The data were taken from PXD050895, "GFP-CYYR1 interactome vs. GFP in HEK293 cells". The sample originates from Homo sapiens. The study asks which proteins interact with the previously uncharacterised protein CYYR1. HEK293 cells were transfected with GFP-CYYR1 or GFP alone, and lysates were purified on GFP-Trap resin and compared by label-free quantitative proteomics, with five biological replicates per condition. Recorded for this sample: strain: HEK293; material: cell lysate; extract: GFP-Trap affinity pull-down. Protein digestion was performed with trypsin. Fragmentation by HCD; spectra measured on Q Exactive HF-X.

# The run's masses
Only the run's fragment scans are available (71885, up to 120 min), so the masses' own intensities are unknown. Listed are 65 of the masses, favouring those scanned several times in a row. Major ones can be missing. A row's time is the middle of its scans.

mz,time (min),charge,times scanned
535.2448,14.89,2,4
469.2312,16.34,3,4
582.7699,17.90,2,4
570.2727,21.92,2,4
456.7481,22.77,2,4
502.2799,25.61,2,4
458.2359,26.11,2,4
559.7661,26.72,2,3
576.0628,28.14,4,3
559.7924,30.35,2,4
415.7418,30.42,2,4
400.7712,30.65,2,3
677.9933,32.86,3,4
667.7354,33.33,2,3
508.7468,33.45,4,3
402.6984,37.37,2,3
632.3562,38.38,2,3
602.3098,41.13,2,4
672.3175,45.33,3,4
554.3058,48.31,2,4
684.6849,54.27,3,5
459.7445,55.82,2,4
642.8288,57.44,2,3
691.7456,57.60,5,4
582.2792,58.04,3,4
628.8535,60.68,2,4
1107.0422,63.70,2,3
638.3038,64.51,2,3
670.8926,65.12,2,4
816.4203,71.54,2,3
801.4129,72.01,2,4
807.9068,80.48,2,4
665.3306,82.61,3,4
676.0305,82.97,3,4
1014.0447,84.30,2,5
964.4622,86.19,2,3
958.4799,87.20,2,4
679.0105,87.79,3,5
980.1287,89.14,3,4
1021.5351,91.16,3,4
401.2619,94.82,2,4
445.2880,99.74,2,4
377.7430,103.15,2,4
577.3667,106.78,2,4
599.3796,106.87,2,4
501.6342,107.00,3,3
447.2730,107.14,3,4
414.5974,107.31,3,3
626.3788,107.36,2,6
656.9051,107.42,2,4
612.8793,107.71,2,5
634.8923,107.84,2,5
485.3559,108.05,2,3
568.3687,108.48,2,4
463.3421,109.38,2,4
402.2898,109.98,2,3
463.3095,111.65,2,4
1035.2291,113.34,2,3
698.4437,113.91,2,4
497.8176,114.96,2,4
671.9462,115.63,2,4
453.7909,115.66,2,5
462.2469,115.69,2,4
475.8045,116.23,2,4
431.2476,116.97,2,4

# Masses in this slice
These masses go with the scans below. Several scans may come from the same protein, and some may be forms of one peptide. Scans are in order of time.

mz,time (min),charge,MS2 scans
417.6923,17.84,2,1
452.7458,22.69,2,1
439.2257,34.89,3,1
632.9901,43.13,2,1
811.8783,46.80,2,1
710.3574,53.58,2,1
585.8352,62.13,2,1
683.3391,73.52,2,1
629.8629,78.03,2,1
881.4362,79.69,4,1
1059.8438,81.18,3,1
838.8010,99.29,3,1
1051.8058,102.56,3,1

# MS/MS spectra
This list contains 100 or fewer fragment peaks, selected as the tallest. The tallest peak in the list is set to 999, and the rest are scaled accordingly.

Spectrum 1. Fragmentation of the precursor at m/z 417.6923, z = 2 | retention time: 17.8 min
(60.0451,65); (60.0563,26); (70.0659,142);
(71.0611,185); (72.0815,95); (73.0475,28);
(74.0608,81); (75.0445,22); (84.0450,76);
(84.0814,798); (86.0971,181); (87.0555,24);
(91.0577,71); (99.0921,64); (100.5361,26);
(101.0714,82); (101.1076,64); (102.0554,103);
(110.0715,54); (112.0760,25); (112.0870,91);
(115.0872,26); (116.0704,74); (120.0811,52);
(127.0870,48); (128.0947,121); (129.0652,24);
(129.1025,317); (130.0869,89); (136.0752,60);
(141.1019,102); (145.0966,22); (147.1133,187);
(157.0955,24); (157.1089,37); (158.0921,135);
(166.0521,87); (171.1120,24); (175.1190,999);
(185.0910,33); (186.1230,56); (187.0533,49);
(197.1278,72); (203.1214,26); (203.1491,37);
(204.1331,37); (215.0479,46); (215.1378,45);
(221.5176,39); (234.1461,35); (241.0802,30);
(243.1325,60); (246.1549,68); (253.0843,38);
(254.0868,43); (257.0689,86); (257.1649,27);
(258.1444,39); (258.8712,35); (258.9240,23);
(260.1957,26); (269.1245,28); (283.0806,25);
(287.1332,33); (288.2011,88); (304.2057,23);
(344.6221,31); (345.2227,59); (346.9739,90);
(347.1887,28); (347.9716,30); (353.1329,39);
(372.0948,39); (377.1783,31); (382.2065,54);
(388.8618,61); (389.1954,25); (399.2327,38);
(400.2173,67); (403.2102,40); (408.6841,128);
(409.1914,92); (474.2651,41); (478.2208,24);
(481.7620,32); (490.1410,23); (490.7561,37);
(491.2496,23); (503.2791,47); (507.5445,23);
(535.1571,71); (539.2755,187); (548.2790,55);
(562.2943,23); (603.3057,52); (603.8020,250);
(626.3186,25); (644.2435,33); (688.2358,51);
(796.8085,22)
Interpreted peaks:
mz,ion
175.1190,y1+
246.1549,y2+
345.2227,y3+
474.2651,y4+
603.3057,y5+
157.1089,y1-H2O+
158.0921,y1-NH3+
215.0479,b2-NH3+
101.0714,a1+
408.6841,precursor-H2O++
72.0815,Imm-V
84.0450,Imm-E-H2O
102.0554,Imm-E
112.0870,Imm-R-NH3
Leading candidate: QCEEVAR
Confidence: probable

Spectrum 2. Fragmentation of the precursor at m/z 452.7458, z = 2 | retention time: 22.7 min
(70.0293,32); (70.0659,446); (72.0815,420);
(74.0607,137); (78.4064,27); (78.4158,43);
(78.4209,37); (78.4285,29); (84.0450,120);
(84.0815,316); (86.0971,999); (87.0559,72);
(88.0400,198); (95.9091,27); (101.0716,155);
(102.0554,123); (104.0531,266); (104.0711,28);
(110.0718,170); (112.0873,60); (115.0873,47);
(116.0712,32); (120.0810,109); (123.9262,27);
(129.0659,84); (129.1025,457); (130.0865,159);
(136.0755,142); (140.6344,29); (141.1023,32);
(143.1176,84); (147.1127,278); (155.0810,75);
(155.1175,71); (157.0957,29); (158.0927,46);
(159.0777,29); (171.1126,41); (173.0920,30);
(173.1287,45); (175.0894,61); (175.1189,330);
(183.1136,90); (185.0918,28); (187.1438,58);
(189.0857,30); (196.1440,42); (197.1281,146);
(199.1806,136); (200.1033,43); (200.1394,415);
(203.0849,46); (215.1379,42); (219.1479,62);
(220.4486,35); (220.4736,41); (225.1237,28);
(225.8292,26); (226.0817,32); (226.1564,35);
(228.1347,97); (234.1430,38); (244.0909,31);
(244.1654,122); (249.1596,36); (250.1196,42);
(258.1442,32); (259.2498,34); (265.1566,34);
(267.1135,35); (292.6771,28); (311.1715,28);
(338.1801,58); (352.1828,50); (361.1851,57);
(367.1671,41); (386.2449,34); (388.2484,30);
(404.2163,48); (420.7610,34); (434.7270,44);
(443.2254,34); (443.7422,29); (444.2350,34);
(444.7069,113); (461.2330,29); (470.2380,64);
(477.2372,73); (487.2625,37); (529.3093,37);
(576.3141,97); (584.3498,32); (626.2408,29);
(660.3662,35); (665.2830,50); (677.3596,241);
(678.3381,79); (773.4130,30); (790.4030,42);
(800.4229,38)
Interpreted peaks: nothing assigned
Leading candidate: no confident match

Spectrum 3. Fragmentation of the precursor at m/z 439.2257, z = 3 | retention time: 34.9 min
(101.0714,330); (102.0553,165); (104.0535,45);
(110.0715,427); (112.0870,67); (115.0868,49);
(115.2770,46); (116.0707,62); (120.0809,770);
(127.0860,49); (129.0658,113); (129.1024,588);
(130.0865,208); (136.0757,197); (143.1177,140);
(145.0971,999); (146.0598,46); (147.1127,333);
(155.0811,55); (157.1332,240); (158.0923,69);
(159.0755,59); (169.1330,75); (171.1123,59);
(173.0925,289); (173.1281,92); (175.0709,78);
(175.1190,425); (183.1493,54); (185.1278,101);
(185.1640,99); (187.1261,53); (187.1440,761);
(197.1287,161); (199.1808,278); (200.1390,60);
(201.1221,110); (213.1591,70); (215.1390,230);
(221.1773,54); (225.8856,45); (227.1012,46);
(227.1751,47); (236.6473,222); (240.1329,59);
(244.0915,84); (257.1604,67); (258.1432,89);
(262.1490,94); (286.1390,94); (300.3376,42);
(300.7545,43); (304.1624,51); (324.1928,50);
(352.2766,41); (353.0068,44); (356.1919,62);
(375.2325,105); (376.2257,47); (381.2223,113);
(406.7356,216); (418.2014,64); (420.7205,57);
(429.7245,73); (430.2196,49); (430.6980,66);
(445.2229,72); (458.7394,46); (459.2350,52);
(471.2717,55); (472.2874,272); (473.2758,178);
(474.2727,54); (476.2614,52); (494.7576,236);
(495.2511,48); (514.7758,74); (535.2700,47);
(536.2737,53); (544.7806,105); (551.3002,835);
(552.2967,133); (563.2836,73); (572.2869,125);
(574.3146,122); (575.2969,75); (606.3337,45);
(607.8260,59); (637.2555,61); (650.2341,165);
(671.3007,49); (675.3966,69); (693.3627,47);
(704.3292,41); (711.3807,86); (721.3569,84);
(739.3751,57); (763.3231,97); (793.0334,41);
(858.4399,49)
Interpreted peaks:
mz,ion
147.1127,y1+
376.2257,y3+
473.2758,y4+
574.3146,y5+
711.3807,y6+
356.1919,y6++
858.4399,y7+
429.7245,y7++
514.7758,y9++
572.2869,y10++
173.0925,b2+
129.1024,y1-H2O+
130.0865,y1-NH3+
257.1604,y2-H2O+
258.1432,y2-NH3+
693.3627,y6-H2O+
420.7205,y7-H2O++
563.2836,y10-H2O++
155.0811,b2-H2O+
145.0971,a2+
244.0915,internal ADG
286.1390,internal DGL
101.0714,Imm-Q
110.0715,Imm-H
120.0809,Imm-F
Leading candidate: TADGLFHTPTQK
Confidence: confident

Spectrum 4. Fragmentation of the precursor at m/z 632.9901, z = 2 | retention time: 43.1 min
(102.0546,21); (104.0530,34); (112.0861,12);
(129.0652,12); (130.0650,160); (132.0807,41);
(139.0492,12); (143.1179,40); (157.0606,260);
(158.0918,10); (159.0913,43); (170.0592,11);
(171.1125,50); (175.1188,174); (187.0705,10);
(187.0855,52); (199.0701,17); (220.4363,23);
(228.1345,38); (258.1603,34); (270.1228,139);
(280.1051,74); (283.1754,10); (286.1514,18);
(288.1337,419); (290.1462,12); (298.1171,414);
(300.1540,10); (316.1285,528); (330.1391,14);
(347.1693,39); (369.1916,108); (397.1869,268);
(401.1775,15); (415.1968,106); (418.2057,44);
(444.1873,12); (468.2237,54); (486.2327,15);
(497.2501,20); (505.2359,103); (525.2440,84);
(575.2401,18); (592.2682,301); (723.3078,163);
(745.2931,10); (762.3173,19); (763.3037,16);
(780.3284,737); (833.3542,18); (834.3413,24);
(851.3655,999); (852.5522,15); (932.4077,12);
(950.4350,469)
Interpreted peaks: nothing assigned
Leading candidate: no confident match

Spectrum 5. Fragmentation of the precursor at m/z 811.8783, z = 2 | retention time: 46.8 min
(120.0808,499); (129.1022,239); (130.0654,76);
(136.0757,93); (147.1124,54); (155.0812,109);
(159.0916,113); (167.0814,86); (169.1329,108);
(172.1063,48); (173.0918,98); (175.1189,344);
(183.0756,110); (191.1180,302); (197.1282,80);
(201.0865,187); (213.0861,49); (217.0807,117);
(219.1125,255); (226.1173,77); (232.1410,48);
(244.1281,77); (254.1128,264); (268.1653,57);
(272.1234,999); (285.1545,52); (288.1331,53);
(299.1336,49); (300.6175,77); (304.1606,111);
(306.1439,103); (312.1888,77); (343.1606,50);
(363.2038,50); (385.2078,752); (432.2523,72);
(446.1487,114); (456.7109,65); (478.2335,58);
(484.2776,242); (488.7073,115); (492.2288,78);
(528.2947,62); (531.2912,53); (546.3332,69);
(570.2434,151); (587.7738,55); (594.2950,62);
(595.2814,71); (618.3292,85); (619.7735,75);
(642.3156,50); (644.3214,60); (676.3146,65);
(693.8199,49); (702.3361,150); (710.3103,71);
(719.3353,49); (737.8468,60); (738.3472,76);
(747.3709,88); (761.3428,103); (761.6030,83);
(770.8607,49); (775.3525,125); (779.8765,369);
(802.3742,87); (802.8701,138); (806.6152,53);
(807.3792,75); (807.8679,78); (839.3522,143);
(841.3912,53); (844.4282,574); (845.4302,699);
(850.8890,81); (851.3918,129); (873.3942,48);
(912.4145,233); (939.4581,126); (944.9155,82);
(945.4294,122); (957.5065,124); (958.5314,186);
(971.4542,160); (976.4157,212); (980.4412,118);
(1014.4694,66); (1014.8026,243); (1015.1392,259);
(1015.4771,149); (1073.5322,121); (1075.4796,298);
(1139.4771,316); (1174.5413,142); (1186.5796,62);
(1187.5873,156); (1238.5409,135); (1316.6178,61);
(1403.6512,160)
Interpreted peaks:
mz,ion
175.1189,y1+
595.2814,y5+
710.3103,y6+
839.3522,y7+
976.4157,y8+
488.7073,y8++
1139.4771,y9+
570.2434,y9++
1238.5409,y10+
619.7735,y10++
676.3146,y11++
201.0865,b2+
272.1234,b3+
385.2078,b4+
484.2776,b5+
531.2912,y5-CH4SO+
775.3525,y7-CH4SO+
912.4145,y8-CH4SO+
456.7109,y8-CH4SO++
1075.4796,y9-CH4SO+
1174.5413,y10-CH4SO+
587.7738,y10-CH4SO++
644.3214,y11-CH4SO++
183.0756,b2-H2O+
254.1128,b3-H2O+
173.0918,a2+
244.1281,a3+
779.8765,precursor-CH4SO++
802.8701,precursor-H2O++
136.0757,Imm-Y
Leading candidate: (ac)-GTALVYHEDM(ox)TATR
Confidence: confident

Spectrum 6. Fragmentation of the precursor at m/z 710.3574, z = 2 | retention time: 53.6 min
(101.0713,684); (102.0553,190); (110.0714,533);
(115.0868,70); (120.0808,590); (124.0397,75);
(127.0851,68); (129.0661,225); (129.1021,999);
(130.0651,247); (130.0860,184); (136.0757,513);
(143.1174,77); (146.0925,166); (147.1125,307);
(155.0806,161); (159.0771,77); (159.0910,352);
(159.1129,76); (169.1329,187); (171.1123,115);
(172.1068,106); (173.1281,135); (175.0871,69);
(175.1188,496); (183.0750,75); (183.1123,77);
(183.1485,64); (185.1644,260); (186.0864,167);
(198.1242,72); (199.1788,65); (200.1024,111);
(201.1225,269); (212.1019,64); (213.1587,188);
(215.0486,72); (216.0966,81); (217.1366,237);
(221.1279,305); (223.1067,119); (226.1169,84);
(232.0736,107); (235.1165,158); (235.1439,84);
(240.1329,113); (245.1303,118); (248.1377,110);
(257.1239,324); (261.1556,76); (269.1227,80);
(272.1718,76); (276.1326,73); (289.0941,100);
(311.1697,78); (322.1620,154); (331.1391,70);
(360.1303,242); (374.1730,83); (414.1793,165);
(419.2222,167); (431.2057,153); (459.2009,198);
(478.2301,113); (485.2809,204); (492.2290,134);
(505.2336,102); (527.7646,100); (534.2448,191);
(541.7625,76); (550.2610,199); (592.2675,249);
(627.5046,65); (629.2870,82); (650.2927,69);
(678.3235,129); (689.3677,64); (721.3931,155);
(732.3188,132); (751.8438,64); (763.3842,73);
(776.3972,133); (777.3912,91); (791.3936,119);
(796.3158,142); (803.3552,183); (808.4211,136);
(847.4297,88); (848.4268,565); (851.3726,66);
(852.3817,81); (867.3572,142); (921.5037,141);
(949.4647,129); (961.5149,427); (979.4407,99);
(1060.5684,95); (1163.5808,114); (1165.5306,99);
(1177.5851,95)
Interpreted peaks:
mz,ion
147.1125,y1+
261.1556,y2+
419.2222,y4+
550.2610,y5+
678.3235,y6+
791.3936,y7+
848.4268,y8+
961.5149,y9+
1060.5684,y10+
1163.5808,y11+
129.0661,b2+
257.1239,b3+
360.1303,b4+
459.2009,b5+
129.1021,y1-H2O+
130.0860,y1-NH3+
101.0713,a2+
431.2057,a5+
289.0941,internal GQC
Leading candidate: AGQCVIGLQMGTNK
Confidence: confident

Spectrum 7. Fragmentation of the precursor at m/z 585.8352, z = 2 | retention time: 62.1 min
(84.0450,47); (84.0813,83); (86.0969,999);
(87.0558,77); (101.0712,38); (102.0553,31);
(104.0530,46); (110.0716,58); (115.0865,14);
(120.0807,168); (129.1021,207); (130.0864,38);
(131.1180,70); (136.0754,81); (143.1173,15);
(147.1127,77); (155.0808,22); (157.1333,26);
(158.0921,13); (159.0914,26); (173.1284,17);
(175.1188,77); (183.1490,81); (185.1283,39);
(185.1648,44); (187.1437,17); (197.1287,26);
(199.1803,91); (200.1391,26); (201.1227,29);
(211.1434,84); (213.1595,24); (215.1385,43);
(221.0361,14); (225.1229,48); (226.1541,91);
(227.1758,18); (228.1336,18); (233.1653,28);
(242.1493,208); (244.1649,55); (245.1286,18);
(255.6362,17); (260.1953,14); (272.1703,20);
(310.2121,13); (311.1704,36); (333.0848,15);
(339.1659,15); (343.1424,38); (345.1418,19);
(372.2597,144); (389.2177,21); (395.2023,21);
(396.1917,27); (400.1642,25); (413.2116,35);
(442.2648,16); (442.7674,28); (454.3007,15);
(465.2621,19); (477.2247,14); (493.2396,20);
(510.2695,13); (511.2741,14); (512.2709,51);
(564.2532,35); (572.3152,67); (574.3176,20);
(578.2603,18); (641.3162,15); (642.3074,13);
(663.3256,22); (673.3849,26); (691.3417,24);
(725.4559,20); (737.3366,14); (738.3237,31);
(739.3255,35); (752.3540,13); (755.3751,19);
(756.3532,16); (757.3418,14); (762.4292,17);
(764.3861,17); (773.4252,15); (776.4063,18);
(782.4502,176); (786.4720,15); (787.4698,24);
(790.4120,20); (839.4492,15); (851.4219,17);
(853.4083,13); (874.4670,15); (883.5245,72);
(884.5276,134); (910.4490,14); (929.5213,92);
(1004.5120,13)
Interpreted peaks:
mz,ion
175.1188,y1+
572.3152,y5+
782.4502,y7+
929.5213,y8+
465.2621,y8++
242.1493,b2+
389.2177,b3+
158.0921,y1-NH3+
225.1229,b2-NH3+
84.0450,Imm-Q-NH3
86.0969,Imm-L/I
101.0712,Imm-Q
120.0807,Imm-F
Leading candidate: LQFPLPTAQR
Confidence: unlikely

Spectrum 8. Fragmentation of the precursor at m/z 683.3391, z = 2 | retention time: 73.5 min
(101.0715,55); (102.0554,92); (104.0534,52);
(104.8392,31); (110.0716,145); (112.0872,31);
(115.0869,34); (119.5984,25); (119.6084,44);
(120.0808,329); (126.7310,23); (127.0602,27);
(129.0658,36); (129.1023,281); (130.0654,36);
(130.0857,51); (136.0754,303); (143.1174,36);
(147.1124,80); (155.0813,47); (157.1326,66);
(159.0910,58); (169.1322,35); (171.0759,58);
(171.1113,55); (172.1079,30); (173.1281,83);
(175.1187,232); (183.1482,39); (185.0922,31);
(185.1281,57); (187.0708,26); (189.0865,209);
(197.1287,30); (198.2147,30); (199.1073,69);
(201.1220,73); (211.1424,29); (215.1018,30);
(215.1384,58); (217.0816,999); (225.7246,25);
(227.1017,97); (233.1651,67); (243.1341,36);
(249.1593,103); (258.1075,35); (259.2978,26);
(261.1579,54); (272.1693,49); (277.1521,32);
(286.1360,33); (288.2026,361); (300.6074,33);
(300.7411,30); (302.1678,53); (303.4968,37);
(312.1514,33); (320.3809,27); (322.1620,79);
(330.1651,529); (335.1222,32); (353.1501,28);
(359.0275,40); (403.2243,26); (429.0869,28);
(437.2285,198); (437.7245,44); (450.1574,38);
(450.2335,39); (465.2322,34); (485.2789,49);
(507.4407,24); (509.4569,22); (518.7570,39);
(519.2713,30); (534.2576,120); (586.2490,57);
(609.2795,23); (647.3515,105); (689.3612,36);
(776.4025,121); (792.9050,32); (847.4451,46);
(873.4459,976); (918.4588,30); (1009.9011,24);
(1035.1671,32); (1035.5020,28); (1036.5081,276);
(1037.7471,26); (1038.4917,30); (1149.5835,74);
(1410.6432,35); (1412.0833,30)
Interpreted peaks:
mz,ion
175.1187,y1+
288.2026,y2+
403.2243,y3+
647.3515,y5+
776.4025,y6+
873.4459,y7+
437.2285,y7++
1036.5081,y8+
518.7570,y8++
1149.5835,y9+
217.0816,b2+
330.1651,b3+
312.1514,b3-H2O+
189.0865,a2+
302.1678,a3+
199.1073,internal PE-CO
215.1384,internal EI-CO
227.1017,internal PE
243.1341,internal EI
249.1593,internal IY-CO
277.1521,internal IY
586.2490,internal PELMD
102.0554,Imm-E
104.0534,Imm-M
112.0872,Imm-R-NH3
136.0754,Imm-Y
Leading candidate: SEIYPELMDLR
Confidence: confident

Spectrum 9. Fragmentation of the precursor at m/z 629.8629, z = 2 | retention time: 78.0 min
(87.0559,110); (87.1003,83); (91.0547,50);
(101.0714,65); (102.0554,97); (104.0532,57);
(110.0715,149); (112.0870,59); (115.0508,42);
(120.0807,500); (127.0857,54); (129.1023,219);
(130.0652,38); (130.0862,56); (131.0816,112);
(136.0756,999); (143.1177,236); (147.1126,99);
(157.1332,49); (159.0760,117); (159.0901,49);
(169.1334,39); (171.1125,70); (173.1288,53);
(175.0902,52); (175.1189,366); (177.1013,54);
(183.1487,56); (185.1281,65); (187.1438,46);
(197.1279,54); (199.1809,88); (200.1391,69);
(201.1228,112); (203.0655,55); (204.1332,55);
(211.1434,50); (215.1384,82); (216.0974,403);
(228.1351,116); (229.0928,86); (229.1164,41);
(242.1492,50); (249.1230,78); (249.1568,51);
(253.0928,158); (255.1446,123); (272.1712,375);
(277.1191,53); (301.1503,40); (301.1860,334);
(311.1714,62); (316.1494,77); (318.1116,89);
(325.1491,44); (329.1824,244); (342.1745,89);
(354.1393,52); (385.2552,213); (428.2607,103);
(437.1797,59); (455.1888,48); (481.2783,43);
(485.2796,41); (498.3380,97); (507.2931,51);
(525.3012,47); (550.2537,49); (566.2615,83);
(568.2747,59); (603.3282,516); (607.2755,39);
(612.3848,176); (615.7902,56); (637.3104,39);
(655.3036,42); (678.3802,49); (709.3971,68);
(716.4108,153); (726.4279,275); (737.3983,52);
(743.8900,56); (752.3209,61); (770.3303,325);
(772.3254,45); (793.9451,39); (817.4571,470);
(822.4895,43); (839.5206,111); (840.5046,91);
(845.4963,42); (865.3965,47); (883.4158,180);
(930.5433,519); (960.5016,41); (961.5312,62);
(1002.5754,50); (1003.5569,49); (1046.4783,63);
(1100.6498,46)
Interpreted peaks:
mz,ion
175.1189,y1+
603.3282,y5+
716.4108,y6+
817.4571,y7+
930.5433,y8+
1100.6498,y10+
159.0760,b2+
216.0974,b3+
329.1824,b4+
311.1714,b4-H2O+
525.3012,b6-H2O+
131.0816,a2+
301.1860,a4+
242.1492,internal AGI
104.0532,Imm-M
112.0870,Imm-R-NH3
Leading candidate: SAGILTLPIMSR
Confidence: confident

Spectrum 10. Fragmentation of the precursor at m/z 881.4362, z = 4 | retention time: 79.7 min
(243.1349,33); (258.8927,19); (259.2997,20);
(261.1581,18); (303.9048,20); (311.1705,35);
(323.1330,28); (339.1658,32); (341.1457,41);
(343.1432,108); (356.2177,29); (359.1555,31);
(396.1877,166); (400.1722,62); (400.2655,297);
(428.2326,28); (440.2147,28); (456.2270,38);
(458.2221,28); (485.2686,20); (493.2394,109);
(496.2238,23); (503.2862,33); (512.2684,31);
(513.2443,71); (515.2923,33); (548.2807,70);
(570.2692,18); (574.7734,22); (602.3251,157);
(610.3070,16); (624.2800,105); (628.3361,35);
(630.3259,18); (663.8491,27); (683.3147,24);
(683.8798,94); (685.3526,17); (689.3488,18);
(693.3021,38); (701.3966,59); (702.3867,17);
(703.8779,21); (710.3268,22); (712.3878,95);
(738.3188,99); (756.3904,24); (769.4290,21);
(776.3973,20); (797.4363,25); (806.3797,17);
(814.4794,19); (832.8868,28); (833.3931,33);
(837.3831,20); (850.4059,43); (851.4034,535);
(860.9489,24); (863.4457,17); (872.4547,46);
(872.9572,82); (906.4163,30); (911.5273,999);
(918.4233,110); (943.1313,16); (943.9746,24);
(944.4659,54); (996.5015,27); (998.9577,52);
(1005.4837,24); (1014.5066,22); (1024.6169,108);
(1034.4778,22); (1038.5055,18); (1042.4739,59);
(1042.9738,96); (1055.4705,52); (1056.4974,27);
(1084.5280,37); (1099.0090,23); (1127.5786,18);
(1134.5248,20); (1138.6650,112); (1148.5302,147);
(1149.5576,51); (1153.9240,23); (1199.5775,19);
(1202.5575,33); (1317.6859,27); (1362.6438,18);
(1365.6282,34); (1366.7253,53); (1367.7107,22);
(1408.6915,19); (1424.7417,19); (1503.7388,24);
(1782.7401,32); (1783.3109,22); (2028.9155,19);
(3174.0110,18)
Interpreted peaks:
mz,ion
918.4233,y8+
1055.4705,y9+
1202.5575,y10+
1365.6282,y11+
683.3147,y11++
832.8868,y14++
906.4163,y15++
998.9577,y17++
1042.4739,y18++
1099.0090,y19++
1134.5248,y20++
359.1555,b3+
458.2221,b4+
628.3361,b6+
1014.5066,b9+
1127.5786,b10+
663.8491,b12++
341.1457,b3-H2O+
440.2147,b4-H2O+
996.5015,b9-H2O+
833.3931,y14++ iso1
1042.9738,y18++ iso1
Leading candidate: ETQVLGKEELQALSGQFDAIYFHPSTFHCAR
Confidence: probable

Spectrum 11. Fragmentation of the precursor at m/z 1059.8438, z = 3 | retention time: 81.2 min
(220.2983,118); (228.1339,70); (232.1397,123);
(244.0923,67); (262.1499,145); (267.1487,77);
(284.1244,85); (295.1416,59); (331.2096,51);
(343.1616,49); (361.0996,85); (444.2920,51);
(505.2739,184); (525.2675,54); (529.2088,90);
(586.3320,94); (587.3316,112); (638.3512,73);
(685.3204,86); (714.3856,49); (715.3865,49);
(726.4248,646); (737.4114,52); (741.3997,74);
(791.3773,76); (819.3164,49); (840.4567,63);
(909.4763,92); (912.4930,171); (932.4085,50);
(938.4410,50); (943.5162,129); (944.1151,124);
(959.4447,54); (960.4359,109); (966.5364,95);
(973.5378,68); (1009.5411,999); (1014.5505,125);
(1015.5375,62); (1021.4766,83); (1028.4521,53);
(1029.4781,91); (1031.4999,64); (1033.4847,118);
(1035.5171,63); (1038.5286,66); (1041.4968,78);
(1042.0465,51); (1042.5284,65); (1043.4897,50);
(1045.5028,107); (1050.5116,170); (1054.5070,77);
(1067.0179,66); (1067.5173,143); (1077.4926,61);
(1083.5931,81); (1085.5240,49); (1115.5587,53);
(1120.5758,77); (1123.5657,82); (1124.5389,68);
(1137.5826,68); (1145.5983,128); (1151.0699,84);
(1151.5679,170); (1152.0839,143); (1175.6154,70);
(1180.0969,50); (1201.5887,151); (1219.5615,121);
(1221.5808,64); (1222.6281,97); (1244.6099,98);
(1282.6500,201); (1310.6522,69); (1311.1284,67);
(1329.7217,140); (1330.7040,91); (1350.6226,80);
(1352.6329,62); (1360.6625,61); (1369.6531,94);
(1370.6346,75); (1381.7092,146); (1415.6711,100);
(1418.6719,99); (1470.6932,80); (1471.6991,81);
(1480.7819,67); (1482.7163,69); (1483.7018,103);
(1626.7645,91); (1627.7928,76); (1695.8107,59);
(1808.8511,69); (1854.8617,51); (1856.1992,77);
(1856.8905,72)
Interpreted peaks: nothing assigned
Leading candidate: none found

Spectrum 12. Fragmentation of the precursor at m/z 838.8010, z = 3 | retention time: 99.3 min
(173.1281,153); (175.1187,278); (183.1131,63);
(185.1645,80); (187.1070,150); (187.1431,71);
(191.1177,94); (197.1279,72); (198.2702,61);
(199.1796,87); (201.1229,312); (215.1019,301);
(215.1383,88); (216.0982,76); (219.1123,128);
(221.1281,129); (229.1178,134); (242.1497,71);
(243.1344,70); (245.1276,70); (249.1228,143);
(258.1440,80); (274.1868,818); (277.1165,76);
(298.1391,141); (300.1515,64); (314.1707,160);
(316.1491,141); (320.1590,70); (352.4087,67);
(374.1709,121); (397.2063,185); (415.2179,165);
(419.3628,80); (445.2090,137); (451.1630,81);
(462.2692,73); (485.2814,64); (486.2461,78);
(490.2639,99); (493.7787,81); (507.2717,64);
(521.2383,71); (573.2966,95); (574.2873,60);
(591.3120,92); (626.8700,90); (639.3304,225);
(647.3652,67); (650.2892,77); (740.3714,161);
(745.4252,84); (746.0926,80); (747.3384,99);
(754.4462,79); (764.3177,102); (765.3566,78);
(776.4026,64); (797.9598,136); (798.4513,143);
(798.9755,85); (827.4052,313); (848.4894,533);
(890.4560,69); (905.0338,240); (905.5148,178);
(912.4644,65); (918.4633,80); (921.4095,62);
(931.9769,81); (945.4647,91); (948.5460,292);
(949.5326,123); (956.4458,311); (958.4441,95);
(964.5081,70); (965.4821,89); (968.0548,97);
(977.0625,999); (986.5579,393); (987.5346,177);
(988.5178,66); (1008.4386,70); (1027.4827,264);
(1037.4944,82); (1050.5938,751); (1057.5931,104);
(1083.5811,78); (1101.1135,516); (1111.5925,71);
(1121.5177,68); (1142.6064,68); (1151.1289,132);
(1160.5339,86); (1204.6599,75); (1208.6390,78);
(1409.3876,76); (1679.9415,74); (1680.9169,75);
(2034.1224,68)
Interpreted peaks:
mz,ion
175.1187,y1+
274.1868,y2+
626.8700,y11++
754.4462,y14++
797.9598,y15++
848.4894,y16++
905.0338,y17++
948.5460,y18++
977.0625,y19++
1050.5938,y20++
1101.1135,y21++
215.1019,b2+
314.1707,b3+
415.2179,b4+
968.0548,y19-H2O++
397.2063,b4-H2O+
187.1070,a2+
242.1497,internal ALG
258.1440,internal GSL
298.1391,internal DVT-H2O
316.1491,internal DVT
Leading candidate: VDVTFGSLTSAALGLEPVVLRDVR
Confidence: confident
Apparently also in the isolation window: FATGITPFEFENMAESTGMYLR/3 at m/z 838.06, with b2+ 219.1123, b3+ 320.1590, b5+ 490.2639, b6+ 591.3120, y5+ 639.3304, y6+ 740.3714, y7+ 827.4052, y8+ 956.4458, y9+ 1027.4827

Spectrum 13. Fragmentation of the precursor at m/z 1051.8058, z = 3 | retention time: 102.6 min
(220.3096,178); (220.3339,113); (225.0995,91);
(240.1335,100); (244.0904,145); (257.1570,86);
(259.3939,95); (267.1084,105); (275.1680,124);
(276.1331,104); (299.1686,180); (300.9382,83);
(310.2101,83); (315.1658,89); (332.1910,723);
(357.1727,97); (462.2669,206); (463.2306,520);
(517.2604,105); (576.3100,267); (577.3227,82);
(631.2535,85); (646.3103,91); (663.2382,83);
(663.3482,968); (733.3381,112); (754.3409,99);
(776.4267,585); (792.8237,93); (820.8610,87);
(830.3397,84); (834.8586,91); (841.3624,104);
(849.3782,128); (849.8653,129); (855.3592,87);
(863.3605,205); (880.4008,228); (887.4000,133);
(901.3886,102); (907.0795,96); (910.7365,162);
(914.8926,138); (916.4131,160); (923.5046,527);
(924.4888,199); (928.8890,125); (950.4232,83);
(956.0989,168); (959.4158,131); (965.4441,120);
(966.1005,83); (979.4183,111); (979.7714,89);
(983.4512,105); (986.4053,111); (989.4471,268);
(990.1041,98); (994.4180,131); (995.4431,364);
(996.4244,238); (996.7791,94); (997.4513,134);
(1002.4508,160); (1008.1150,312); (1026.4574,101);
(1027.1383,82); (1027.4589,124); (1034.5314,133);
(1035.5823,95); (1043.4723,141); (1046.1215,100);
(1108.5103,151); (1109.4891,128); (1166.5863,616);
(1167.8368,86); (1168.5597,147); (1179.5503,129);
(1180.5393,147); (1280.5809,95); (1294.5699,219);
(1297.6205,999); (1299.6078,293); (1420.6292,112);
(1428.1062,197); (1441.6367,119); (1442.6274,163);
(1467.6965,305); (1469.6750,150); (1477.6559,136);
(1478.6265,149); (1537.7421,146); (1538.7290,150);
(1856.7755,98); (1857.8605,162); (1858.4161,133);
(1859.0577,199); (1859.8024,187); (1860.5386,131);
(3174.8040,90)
Interpreted peaks:
mz,ion
275.1680,y2+
332.1910,y3+
463.2306,y4+
576.3100,y5+
663.3482,y6+
776.4267,y7+
923.5046,y8+
1166.5863,y10+
1297.6205,y11+
1467.6965,y13+
1428.1062,y26++
1477.6559,y27++
299.1686,b3+
995.4431,b9+
1856.7755,b18+
928.8890,b18++
994.4180,b19++
257.1570,y2-H2O+
315.1658,y3-NH3+
646.3103,y6-NH3+
1034.5314,y9-NH3+
1280.5809,y11-NH3+
841.3624,b8-NH3+
863.3605,b17-H2O++
1046.1215,precursor-NH3+++
244.0904,internal DQ
267.1084,internal EH
276.1331,internal QF
Leading candidate: AQVCQQAEHS(-h2o)FAGM(ox)PCGIMDQFISLMGQK
Confidence: unlikely
Competing matches: AQVCQQAE(-h2o)HSFAGM(ox)PCGIMDQFISLMGQK (unlikely)
The fragments leave the site open.

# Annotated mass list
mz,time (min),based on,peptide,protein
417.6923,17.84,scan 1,QCEEVAR,GALK1
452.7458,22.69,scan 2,unknown,-
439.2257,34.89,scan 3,TADGLFHTPTQK,PELI2
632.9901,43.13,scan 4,unknown,-
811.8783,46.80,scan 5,(ac)-GTALVYHEDM(ox)TATR,HDAC10
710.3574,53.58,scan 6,AGQCVIGLQMGTNK,CNN2
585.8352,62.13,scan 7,LQFPLPTAQR (only a guess),"GALK1, if the peptide is right"
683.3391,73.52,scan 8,SEIYPELMDLR,GPCPD1
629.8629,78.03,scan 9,SAGILTLPIMSR,GPCPD1
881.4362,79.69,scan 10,ETQVLGKEELQALSGQFDAIYFHPSTFHCAR,HDAC10
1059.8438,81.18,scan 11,unknown,-
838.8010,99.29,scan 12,VDVTFGSLTSAALGLEPVVLRDVR,HAUS5
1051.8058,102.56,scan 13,AQVCQQAEHS(-h2o)FAGM(ox)PCGIMDQFISLMGQK (only a guess),"GALK1, if the peptide is right"

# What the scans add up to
- Scans 5 and 10: 2 peptides of Polyamine deacetylase HDAC10 (HDAC10, Q969S8). These scans cover residues 2-15 and 74-104 of its 669 residues.
- Scans 8 and 9: 2 peptides of Glycerophosphocholine phosphodiesterase GPCPD1 (GPCPD1, Q9NPB8). These scans cover residues 268-279 and 529-539 of its 672 residues.